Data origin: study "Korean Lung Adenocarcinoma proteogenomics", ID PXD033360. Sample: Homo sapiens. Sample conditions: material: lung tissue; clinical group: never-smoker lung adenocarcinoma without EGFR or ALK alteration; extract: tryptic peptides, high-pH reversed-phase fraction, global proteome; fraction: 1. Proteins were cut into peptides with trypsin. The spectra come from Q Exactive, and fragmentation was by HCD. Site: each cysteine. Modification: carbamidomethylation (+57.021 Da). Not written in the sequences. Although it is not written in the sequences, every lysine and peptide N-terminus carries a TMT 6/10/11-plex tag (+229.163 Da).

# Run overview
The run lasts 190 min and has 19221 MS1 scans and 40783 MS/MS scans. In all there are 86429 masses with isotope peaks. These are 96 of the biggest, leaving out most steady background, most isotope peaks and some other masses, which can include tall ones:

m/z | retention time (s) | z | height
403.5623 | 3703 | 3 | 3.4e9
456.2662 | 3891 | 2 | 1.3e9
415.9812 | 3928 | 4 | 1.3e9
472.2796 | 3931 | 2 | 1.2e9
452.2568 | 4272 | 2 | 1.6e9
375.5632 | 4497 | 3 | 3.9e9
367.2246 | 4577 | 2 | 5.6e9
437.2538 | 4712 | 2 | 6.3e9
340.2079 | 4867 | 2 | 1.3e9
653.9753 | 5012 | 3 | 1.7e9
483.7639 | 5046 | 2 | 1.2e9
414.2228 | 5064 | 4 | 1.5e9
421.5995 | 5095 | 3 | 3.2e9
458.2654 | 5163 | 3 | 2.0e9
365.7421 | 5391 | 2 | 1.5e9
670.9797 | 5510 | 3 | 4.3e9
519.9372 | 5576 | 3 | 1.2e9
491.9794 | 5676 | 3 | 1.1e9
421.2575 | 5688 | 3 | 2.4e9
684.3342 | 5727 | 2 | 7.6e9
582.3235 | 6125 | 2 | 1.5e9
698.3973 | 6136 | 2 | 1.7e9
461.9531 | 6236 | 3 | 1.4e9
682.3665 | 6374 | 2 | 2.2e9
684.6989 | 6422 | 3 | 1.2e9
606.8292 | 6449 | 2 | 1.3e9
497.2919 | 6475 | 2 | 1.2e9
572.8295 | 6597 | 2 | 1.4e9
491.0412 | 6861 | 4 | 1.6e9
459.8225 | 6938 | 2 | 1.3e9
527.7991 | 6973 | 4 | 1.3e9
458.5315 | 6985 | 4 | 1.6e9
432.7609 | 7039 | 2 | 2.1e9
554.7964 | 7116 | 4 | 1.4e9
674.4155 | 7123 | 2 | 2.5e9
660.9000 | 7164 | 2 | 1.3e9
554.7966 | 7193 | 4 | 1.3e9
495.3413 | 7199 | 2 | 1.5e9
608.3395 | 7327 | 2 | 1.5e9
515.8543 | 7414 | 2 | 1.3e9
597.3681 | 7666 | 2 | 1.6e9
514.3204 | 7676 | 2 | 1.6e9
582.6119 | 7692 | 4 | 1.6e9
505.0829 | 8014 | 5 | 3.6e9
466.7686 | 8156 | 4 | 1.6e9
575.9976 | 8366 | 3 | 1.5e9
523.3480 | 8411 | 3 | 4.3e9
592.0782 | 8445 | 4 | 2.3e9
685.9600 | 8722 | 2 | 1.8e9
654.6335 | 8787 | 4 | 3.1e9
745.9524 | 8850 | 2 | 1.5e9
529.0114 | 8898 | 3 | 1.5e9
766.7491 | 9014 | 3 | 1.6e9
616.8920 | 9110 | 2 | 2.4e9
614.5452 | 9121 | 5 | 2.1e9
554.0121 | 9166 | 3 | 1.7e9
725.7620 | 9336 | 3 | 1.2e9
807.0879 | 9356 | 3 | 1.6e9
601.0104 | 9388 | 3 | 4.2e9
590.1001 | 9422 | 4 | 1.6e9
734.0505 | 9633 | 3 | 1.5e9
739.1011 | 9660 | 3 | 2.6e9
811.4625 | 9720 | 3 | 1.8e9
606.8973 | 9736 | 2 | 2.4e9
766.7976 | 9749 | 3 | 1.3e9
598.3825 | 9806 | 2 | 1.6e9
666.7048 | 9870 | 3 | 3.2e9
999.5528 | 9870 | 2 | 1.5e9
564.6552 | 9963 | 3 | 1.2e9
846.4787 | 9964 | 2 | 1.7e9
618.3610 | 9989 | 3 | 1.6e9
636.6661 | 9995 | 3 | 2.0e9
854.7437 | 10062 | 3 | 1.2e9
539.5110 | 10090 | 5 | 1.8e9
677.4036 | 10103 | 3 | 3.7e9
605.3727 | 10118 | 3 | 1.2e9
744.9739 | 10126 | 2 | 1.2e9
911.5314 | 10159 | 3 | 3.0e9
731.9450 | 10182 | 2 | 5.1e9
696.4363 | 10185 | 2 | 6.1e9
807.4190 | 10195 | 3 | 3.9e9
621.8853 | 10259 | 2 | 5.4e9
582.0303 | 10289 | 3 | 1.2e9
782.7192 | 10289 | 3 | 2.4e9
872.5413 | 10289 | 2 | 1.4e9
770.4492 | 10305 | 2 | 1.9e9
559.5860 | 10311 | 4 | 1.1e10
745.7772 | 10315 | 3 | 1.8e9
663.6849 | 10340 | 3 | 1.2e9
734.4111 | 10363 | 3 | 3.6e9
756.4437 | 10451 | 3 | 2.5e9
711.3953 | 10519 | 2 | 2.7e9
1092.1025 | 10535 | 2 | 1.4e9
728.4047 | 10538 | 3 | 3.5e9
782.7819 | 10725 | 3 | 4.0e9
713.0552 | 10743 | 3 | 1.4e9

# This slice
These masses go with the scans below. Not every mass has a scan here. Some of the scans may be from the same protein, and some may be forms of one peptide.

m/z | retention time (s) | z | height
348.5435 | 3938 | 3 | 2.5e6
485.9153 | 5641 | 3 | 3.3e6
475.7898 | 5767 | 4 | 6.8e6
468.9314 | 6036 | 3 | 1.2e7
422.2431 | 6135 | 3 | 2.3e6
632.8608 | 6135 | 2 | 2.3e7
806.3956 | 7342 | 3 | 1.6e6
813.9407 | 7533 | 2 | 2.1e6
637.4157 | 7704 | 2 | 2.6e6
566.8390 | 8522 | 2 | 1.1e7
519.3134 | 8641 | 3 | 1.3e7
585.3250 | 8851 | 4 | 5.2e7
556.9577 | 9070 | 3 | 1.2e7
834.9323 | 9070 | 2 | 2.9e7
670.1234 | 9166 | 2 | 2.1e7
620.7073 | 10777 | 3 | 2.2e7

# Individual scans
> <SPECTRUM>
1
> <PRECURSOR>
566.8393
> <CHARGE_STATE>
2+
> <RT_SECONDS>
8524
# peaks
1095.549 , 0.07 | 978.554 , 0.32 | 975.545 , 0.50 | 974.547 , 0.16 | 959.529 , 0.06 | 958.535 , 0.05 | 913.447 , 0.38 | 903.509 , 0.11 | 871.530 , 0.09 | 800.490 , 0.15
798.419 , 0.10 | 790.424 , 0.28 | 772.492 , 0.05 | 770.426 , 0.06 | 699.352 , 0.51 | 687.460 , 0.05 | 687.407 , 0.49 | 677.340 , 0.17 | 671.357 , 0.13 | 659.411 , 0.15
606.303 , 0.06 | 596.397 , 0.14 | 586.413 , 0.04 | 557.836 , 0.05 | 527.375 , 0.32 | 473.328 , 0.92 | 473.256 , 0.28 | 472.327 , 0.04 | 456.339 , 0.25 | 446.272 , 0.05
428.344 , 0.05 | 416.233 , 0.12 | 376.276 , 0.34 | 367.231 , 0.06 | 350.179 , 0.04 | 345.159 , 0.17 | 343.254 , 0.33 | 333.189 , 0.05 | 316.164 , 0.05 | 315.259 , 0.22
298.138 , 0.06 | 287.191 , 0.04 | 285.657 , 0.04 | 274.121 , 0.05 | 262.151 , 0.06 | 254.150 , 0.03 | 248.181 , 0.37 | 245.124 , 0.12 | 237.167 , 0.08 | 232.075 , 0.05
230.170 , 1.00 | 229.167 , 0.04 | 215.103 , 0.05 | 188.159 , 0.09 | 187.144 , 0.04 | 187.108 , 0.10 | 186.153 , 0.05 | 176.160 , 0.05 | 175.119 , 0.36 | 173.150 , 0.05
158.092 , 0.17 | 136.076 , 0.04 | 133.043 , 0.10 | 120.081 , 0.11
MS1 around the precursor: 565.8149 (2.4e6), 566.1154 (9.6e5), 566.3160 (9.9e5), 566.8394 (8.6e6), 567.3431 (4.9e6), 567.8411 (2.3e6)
What it could be:
* LLACIASR (99%)
Ion assignments:
mz,ion
133.043,Imm-C(cam)
158.092,y1-NH3+
175.119,y1+
230.170,tag ion
245.124,y2-NH3+
262.151,y2+
315.259,a1+
316.164,y3-NH3+
333.189,y3+
343.254,b1+
345.159,int(LAC)
428.344,a2+
446.272,y4+
456.339,b2+
527.375,b3+
557.836,precursor-H2O++
606.303,y5+
659.411,a4+
677.340,y6+
687.407,b4+
772.492,a5+
790.424,y7+
800.490,b5+
871.530,b6+

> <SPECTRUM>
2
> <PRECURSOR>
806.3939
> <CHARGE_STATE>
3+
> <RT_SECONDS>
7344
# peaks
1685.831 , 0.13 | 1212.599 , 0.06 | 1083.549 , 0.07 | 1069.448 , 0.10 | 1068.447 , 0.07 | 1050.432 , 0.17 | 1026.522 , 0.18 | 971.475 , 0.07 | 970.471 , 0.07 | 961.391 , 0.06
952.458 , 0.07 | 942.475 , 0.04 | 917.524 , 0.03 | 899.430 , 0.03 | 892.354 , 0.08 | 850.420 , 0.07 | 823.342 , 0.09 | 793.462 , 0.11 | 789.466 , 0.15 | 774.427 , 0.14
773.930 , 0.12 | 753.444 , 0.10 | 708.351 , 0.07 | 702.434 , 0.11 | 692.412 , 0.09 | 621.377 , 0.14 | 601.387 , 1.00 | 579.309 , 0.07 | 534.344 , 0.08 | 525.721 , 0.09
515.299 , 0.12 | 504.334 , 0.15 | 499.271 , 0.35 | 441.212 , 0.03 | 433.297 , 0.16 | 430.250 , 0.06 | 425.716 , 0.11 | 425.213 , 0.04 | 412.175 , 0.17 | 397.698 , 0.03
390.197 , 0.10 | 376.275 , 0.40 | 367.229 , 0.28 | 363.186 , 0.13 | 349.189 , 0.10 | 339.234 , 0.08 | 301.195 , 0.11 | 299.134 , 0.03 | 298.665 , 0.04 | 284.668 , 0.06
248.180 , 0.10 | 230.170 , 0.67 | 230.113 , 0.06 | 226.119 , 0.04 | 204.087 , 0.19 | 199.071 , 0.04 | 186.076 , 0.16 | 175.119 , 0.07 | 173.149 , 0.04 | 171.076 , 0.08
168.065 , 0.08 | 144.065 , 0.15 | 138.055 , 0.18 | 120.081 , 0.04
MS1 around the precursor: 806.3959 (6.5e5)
What it could be:
* HPDEAAFFDTASTGK with O-linked sugar of composition HexNAc1Hex1 (+365.132 Da) (unlocalised) (90%)
Ion assignments:
mz,ion
120.081,Imm-F
138.055,ox HexNAc fragment
144.065,ox HexNAc fragment
168.065,ox HexNAc-2H2O
186.076,ox HexNAc-H2O
204.087,ox HexNAc
230.170,tag ion
339.234,a1+
367.229,b1+
376.275,y1+
390.197,b5++
425.716,b6++
433.297,y2+
534.344,y3+
579.309,b3+
621.377,y4+
692.412,y5+
708.351,b4+
793.462,y6+
850.420,b6+
1026.522,Y0++
1685.831,y14+

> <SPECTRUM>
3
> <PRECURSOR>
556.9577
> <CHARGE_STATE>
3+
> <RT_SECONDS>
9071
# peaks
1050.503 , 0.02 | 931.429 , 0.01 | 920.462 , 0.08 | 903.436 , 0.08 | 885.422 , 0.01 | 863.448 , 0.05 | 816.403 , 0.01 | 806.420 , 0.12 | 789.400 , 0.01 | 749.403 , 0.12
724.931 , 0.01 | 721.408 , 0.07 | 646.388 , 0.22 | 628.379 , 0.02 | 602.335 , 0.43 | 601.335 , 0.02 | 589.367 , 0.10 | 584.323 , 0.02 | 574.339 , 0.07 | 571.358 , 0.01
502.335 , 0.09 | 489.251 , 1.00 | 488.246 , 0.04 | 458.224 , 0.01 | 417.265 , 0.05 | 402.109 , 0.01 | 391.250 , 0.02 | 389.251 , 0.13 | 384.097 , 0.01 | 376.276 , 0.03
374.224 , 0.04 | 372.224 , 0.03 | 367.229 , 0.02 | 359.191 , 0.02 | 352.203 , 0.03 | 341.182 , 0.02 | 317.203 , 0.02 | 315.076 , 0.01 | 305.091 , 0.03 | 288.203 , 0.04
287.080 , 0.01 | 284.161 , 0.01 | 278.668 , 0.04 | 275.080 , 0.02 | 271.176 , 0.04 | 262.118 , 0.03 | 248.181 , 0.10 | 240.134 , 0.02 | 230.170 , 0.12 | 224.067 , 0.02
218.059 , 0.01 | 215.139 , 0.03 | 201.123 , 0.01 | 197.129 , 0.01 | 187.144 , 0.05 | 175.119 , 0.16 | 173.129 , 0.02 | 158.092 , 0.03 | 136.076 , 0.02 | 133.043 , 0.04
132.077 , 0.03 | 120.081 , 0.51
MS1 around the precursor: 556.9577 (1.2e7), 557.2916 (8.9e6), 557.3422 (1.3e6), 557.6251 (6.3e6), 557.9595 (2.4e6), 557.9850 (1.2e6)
What it could be:
* SGDLFNCGSLTIR (99%)
Ion assignments:
mz,ion
120.081,Imm-F
133.043,Imm-C(cam)
158.092,y1-NH3+
173.129,int(SL-CO)
175.119,y1+
187.144,int(LT-CO)
197.129,int(LT-H2O)
201.123,int(SL)
215.139,int(LT)
218.059,int(CG)
230.170,tag ion
262.118,int(FN)
271.176,y2-NH3+
275.080,int(NC)
287.080,int(CGS-H2O)
288.203,y2+
305.091,int(CGS)
317.203,b1+
359.191,int(GSLT)
372.224,y3-NH3+
374.224,b2+
389.251,y3+
489.251,b3+
502.335,y4+
571.358,y5-H2O+
574.339,a4+
584.323,b4-H2O+
589.367,y5+
602.335,b4+
628.379,y6-H2O+
646.388,y6+
721.408,a5+
749.403,b5+
789.400,y7-NH3+
806.420,y7+
863.448,b6+
903.436,y8-NH3+
920.462,y8+
1050.503,y9-NH3+

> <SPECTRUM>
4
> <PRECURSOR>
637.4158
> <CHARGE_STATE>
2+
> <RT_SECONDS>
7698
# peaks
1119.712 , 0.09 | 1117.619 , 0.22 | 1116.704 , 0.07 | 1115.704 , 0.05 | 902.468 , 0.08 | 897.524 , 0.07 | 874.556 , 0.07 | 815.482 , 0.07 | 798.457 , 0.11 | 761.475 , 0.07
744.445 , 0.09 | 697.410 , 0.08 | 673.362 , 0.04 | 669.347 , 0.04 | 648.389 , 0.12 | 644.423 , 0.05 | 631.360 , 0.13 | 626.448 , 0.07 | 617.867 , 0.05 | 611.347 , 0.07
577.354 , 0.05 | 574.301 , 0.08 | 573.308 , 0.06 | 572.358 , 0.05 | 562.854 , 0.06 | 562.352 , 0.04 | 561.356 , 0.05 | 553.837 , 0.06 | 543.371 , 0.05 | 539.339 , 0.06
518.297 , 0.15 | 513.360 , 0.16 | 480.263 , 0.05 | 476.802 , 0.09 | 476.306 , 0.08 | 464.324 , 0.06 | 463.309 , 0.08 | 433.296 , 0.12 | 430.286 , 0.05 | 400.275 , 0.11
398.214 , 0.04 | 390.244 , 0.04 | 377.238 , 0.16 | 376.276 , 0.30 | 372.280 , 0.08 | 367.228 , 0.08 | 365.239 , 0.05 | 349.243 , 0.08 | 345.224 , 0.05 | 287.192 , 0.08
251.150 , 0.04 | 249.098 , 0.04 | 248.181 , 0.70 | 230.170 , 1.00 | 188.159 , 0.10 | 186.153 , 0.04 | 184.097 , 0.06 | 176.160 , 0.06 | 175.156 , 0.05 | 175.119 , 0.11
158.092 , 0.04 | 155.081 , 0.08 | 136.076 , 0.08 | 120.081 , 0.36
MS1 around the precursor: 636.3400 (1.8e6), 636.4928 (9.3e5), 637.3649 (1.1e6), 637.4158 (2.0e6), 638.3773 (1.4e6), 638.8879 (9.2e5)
What it could be:
* GILISQGK (99%)
Ion assignments:
mz,ion
230.170,tag ion
287.192,b1+
372.280,a2+
376.276,y1+
400.275,b2+
433.296,y2+
513.360,b3+
561.356,y3+
626.448,b4+
631.360,y4-NH3+
648.389,y4+
744.445,y5-NH3+
761.475,y5+
874.556,y6+

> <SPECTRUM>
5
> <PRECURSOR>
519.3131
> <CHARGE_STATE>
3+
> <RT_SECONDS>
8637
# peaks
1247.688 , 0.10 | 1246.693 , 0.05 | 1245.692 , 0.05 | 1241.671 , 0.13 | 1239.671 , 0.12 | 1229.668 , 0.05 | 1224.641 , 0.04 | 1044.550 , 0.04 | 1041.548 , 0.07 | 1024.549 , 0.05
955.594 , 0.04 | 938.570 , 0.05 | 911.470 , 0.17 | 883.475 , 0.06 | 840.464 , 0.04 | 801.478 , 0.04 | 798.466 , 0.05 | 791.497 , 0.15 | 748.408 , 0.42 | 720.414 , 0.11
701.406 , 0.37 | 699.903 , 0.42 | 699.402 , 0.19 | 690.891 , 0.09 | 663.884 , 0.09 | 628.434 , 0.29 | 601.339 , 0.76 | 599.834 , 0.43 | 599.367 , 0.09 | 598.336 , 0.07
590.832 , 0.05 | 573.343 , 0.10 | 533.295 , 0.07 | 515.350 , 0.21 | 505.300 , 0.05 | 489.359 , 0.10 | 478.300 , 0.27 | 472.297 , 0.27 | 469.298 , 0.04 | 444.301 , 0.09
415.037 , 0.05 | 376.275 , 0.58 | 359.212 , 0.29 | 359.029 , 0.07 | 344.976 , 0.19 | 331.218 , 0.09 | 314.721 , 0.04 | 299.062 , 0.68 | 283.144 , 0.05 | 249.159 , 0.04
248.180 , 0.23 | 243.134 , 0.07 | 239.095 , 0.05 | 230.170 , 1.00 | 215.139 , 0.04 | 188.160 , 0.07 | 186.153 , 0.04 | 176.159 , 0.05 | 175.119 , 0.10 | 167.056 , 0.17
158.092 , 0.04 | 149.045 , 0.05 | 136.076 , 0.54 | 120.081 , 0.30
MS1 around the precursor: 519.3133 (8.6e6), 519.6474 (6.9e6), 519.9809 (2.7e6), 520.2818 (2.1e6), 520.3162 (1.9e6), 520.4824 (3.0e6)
What it could be:
* ELEFYLRK (99%)
Ion assignments:
mz,ion
120.081,Imm-F
136.076,Imm-Y
215.139,int(LE-CO)
230.170,tag ion
243.134,int(LE)
314.721,y3-NH3++
331.218,a1+
359.212,b1+
376.275,y1+
444.301,a2+
472.297,b2+
478.300,y5++
515.350,y2-NH3+
573.343,a3+
590.832,b7++
599.367,y7++
601.339,b3+
628.434,y3-NH3+
720.414,a4+
748.408,b4+
791.497,y4-NH3+
883.475,a5+
911.470,b5+
938.570,y5-NH3+
955.594,y5+
1024.549,b6+

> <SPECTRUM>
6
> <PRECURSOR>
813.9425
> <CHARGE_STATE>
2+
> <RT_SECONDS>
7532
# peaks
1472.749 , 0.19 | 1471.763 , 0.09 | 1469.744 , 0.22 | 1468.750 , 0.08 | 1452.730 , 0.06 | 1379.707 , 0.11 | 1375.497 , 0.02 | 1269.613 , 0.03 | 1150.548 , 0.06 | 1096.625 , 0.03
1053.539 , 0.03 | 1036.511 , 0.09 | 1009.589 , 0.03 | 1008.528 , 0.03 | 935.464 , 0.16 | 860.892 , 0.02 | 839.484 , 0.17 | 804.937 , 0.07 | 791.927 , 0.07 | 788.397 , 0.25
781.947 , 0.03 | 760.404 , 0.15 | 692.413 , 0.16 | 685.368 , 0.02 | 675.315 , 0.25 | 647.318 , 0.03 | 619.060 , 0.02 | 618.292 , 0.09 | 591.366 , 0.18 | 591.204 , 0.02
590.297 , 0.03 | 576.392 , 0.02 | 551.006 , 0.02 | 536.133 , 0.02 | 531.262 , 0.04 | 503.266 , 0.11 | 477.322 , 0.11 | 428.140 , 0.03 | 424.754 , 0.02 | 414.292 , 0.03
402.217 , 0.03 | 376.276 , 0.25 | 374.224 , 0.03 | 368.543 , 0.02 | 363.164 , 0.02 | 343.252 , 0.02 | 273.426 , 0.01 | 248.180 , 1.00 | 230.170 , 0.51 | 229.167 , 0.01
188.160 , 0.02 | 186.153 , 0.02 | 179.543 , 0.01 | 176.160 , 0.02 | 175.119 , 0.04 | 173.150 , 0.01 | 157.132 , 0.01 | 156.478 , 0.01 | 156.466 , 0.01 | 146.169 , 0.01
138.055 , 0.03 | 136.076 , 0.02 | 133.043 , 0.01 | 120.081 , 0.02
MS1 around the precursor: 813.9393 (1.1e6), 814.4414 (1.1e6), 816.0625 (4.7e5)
What it could be:
* GS(fo)ESGIFTNTK (65%)
* GSES(fo)GIFTNTK (20%)
Ion assignments for the leading candidate:
mz,ion
120.081,Imm-F
230.170,tag ion
363.164,int(FTN)
374.224,a2+
376.276,y1+
402.217,b2+
477.322,y2+
503.266,a3+
531.262,b3+
590.297,a4+
591.366,y3+
618.292,b4+
647.318,a5+
675.315,b5+
692.413,y4+
760.404,a6+
788.397,b6+
804.937,precursor-H2O++
839.484,y5+
935.464,b7+
1009.589,y7+
1036.511,b8+
1096.625,y8+
1150.548,b9+

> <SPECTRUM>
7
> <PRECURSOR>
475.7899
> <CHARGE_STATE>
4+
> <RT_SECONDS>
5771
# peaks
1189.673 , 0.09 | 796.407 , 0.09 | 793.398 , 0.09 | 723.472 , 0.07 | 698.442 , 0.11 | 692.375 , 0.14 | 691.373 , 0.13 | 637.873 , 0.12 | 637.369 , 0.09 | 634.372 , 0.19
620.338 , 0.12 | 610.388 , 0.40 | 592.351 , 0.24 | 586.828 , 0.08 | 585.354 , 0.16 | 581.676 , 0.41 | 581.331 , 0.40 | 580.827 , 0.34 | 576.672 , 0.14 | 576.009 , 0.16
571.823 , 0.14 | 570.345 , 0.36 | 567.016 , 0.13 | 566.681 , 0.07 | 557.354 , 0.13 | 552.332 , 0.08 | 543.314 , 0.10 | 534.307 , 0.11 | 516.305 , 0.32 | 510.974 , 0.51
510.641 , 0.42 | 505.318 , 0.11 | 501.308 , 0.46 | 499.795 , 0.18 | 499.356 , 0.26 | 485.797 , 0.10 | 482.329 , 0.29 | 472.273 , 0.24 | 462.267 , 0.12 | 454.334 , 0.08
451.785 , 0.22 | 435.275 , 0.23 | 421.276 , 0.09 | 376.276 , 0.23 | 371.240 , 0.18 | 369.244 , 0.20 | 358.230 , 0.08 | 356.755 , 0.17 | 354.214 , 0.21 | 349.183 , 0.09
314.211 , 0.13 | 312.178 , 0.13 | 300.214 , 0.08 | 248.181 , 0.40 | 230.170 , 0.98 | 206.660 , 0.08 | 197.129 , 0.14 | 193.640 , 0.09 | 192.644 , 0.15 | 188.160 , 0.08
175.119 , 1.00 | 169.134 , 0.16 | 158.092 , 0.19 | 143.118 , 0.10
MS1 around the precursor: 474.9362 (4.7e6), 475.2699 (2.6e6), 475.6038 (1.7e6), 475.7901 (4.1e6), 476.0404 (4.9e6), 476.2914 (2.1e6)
What it could be:
* RLQIEESSKPVR (99%)
Ion assignments:
mz,ion
158.092,y1-NH3+
175.119,y1+
193.640,b1++
230.170,tag ion
314.211,b3++
354.214,y3-NH3+
371.240,y3+
435.275,b5++
451.785,y6++
482.329,b2-NH3+
499.356,b2+
499.795,b6++
510.641,b9+++
510.974,b9+++ iso1
516.305,y7++
534.307,b7-H2O++
543.314,b7++
571.823,y8-H2O++
576.009,b11+++
580.827,y8++
581.331,y8++ iso1
586.828,b8++
610.388,b3-NH3+
637.369,y9++
637.873,y9++ iso1
723.472,b4-NH3+

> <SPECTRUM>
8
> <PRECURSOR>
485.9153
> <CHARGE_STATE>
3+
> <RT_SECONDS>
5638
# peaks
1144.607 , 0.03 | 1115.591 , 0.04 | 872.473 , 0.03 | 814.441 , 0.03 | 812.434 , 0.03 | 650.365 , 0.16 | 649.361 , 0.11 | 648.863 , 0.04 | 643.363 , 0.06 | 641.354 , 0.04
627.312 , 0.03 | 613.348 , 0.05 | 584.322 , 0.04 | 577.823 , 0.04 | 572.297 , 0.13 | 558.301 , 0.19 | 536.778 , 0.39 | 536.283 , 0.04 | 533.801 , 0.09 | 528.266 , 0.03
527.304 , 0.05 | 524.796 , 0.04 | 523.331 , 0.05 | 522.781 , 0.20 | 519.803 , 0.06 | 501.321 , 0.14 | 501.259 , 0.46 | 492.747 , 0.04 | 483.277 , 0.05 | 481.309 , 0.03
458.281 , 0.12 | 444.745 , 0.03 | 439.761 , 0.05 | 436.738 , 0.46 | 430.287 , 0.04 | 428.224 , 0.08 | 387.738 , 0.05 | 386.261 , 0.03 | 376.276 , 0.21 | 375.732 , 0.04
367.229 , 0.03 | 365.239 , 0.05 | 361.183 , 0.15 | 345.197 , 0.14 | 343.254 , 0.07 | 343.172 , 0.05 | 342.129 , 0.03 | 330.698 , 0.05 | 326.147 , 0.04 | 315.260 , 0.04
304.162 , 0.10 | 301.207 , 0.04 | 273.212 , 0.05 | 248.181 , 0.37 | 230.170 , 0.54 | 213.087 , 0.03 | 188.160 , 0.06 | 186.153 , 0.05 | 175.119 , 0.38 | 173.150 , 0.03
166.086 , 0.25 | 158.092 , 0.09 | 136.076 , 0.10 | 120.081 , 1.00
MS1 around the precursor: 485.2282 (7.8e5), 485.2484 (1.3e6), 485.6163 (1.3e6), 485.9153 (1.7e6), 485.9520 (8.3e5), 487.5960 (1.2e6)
What it could be:
* HRHPDEAAFF (99%)
Ion assignments:
mz,ion
120.081,Imm-F
166.086,y1+
213.087,int(PD)
230.170,tag ion
330.698,b3++
342.129,int(PDE)
367.229,b1+
428.224,b5-NH3++
436.738,b5++
492.747,b6-NH3++
501.259,b6++
523.331,b2+
528.266,b7-NH3++
536.778,b7++
572.297,b8++
643.363,b3-NH3+
872.473,b5+

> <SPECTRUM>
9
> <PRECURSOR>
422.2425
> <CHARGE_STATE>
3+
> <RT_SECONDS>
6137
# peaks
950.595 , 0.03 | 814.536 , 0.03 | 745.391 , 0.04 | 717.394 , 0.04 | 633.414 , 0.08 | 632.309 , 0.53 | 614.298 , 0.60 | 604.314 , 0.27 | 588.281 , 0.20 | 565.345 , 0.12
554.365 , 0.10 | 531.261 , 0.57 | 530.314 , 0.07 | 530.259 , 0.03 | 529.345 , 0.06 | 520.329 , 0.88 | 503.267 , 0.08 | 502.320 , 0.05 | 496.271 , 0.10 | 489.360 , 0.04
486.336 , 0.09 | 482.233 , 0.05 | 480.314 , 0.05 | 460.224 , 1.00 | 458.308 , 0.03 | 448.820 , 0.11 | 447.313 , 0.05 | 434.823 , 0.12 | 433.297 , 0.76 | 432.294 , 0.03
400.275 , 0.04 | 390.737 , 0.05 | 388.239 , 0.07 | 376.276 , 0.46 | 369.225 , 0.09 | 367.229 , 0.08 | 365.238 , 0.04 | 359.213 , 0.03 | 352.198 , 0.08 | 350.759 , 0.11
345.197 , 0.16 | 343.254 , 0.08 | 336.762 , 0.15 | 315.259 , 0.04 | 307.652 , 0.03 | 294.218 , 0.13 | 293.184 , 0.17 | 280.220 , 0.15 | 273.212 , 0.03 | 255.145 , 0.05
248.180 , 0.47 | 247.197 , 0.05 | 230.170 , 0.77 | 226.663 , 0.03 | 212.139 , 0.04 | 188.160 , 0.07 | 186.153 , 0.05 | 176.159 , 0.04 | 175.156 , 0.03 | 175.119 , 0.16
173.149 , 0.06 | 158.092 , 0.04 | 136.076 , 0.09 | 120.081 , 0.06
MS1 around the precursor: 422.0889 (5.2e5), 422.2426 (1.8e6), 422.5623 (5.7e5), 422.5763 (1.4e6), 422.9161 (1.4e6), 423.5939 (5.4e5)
What it could be:
* DDATLSGK (99%)
Ion assignments:
mz,ion
230.170,tag ion
345.197,b1+
376.276,y1+
433.297,y2+
460.224,b2+
502.320,y3-H2O+
503.267,a3+
520.329,y3+
531.261,b3+
604.314,a4+
614.298,b4-H2O+
632.309,b4+
633.414,y4+
717.394,a5+
745.391,b5+

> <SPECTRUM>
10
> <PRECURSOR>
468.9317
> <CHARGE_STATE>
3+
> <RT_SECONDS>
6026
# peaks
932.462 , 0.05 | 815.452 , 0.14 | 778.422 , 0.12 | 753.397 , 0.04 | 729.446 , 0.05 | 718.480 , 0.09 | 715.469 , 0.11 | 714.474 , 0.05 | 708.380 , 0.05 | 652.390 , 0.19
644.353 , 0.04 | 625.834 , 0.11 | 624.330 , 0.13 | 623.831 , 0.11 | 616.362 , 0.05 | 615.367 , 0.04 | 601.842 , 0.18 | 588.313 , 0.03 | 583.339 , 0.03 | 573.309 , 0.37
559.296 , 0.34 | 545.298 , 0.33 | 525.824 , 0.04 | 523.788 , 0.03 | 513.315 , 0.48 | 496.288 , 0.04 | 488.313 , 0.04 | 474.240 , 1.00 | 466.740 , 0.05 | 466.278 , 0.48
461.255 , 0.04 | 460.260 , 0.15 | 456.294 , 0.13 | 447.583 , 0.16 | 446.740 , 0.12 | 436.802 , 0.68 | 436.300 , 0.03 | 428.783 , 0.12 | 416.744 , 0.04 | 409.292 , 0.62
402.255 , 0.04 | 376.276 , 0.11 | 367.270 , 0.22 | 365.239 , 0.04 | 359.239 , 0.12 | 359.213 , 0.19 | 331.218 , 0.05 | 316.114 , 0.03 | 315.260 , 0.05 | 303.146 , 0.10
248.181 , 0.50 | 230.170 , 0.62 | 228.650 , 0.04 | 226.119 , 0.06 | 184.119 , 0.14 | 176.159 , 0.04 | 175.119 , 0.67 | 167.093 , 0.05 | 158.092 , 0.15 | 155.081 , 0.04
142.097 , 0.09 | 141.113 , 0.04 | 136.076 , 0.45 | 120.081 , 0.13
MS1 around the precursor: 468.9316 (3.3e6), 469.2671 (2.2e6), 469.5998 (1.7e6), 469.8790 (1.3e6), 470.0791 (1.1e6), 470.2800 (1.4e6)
What it could be:
* EDVYRGPAIR (99%)
Ion assignments:
mz,ion
136.076,Imm-Y
155.081,int(GP)
158.092,y1-NH3+
175.119,y1+
226.119,int(GPA)
228.650,y4++
230.170,tag ion
331.218,a1+
359.213,b1+
359.239,y3+
416.744,y7++
446.740,b5++
456.294,y4+
466.278,y8++
466.740,b6-NH3++
474.240,b2+
496.288,y5-NH3+
513.315,y5+
523.788,y9++
559.296,b8++
573.309,b3+
652.390,y6-NH3+
815.452,y7-NH3+
932.462,b6-NH3+

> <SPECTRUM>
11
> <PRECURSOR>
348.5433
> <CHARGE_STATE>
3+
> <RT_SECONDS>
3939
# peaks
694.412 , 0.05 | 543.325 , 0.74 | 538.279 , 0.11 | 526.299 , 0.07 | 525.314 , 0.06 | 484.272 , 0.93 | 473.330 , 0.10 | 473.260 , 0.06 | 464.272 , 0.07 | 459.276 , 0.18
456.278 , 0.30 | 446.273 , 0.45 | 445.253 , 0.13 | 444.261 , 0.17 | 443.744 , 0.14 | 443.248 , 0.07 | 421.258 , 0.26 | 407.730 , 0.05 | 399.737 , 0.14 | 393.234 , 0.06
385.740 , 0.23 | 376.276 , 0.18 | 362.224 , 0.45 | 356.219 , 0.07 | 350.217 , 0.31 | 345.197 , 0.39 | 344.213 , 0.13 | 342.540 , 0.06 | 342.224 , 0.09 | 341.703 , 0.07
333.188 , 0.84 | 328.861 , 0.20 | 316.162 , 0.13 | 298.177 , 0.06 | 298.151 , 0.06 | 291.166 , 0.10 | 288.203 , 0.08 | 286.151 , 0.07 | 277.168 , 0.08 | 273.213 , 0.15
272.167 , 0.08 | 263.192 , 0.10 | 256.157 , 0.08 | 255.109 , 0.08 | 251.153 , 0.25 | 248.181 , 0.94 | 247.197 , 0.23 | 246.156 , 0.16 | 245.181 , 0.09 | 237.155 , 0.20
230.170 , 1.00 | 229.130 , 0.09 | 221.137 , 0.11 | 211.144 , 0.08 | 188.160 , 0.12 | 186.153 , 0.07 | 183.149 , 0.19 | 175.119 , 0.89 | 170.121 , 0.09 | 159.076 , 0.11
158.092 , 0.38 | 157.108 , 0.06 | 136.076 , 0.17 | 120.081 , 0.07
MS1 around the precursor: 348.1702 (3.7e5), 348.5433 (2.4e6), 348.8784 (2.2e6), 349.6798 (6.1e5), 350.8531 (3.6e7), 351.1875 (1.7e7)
What it could be:
* DRPLSAR (99%)
Ion assignments:
mz,ion
157.108,y1-H2O+
158.092,y1-NH3+
159.076,int(SA)
175.119,y1+
183.149,int(PL-CO)
211.144,int(PL)
229.130,y2-NH3+
230.170,tag ion
246.156,y2+
251.153,b2++
272.167,y5++
291.166,b3-NH3++
298.177,int(PLS)
316.162,y3-NH3+
333.188,y3+
341.703,y6-NH3++
342.540,precursor-H2O+++
345.197,b1+
350.217,y6++
356.219,b4++
399.737,b5++
446.273,y4+
484.272,b2-NH3+
525.314,y5-H2O+
526.299,y5-NH3+
543.325,y5+
694.412,b4-NH3+

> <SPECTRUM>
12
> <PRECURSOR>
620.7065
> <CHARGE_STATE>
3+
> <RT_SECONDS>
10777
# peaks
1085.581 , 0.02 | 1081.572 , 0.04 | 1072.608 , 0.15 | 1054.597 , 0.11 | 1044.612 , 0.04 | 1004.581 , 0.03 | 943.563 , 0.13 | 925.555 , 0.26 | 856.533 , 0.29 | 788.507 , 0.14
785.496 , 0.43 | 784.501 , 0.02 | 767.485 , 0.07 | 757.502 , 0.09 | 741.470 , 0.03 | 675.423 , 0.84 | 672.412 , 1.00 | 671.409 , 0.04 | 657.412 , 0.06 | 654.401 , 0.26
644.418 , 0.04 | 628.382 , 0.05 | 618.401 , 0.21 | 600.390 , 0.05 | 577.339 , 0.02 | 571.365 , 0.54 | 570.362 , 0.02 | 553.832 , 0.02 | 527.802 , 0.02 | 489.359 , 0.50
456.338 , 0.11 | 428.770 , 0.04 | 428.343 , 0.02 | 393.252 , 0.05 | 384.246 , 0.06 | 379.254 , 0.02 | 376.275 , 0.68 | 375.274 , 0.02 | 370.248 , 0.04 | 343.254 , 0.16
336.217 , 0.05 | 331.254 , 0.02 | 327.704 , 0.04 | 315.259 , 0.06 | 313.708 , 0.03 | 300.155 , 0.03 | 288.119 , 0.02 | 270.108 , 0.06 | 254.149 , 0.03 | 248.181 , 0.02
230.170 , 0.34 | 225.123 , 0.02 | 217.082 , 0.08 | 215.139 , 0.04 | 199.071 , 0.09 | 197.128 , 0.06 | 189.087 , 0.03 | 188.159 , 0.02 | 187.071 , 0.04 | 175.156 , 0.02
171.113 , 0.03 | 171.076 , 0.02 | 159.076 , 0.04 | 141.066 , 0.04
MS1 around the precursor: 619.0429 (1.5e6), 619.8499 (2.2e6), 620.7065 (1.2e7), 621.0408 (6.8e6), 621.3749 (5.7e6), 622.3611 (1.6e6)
What it could be:
* LIDTIASEIGELK (99%)
Ion assignments:
mz,ion
141.066,int(AS-H2O)
159.076,int(AS)
171.113,int(IG)
187.071,int(GE)
189.087,int(DT-CO)
197.128,int(TI-H2O)
199.071,int(DT-H2O)
215.139,int(TI)
217.082,int(DT)
230.170,tag ion
270.108,int(ASE-H2O)
288.119,int(ASE)
300.155,int(EIG)
315.259,a1+
343.254,b1+
376.275,y1+
428.343,a2+
456.338,b2+
489.359,y2+
571.365,b3+
600.390,y3-H2O+
618.401,y3+
644.418,a4+
654.401,b4-H2O+
657.412,y4-H2O+
672.412,b4+
675.423,y4+
757.502,a5+
767.485,b5-H2O+
785.496,b5+
788.507,y5+
856.533,b6+
925.555,b7-H2O+
943.563,b7+
1004.581,y7+
1044.612,a8+
1054.597,b8-H2O+
1072.608,b8+

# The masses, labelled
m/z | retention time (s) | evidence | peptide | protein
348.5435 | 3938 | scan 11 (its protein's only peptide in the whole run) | DRPLSAR | NEK4 (rests on one peptide)
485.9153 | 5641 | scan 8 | HRHPDEAAFF | FGA
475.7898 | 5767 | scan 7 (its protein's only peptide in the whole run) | RLQIEESSKPVR | GTF2F2 (rests on one peptide)
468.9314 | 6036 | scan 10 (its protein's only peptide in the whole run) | EDVYRGPAIR | COPG2 (rests on one peptide)
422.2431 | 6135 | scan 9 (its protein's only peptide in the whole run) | DDATLSGK | PDAP1 (rests on one peptide)
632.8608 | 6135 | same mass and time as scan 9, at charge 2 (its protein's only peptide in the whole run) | DDATLSGK | PDAP1 (rests on one peptide)
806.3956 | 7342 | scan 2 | HPDEAAFFDTASTGK and O-linked sugar of composition HexNAc1Hex1 (+365.132 Da), position not fixed by the fragments | FGA
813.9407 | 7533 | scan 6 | GS(fo)ESGIFTNTK (site uncertain) | FGA
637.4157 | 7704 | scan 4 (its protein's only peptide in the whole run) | GILISQGK | HERC2 (rests on one peptide)
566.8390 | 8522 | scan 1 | LLACIASR | RPS8
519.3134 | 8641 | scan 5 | ELEFYLRK | RPS8
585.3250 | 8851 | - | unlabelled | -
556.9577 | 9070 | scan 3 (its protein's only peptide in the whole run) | SGDLFNCGSLTIR | BCKDHB (rests on one peptide)
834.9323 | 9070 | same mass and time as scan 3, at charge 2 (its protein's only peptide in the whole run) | SGDLFNCGSLTIR | BCKDHB (rests on one peptide)
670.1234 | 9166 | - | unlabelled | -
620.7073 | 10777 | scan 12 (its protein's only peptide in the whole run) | LIDTIASEIGELK | RIN2 (rests on one peptide)

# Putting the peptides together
- Scans 1 and 5: 2 peptides of Small ribosomal subunit protein eS8 (RPS8, P62241). These scans cover residues 171-178 and 194-201 of its 208 residues.
- Scans 2, 6 and 8: 3 peptides of Fibrinogen alpha chain (FGA, P02671). These scans cover residues 511-527 and 548-558 of its 866 residues.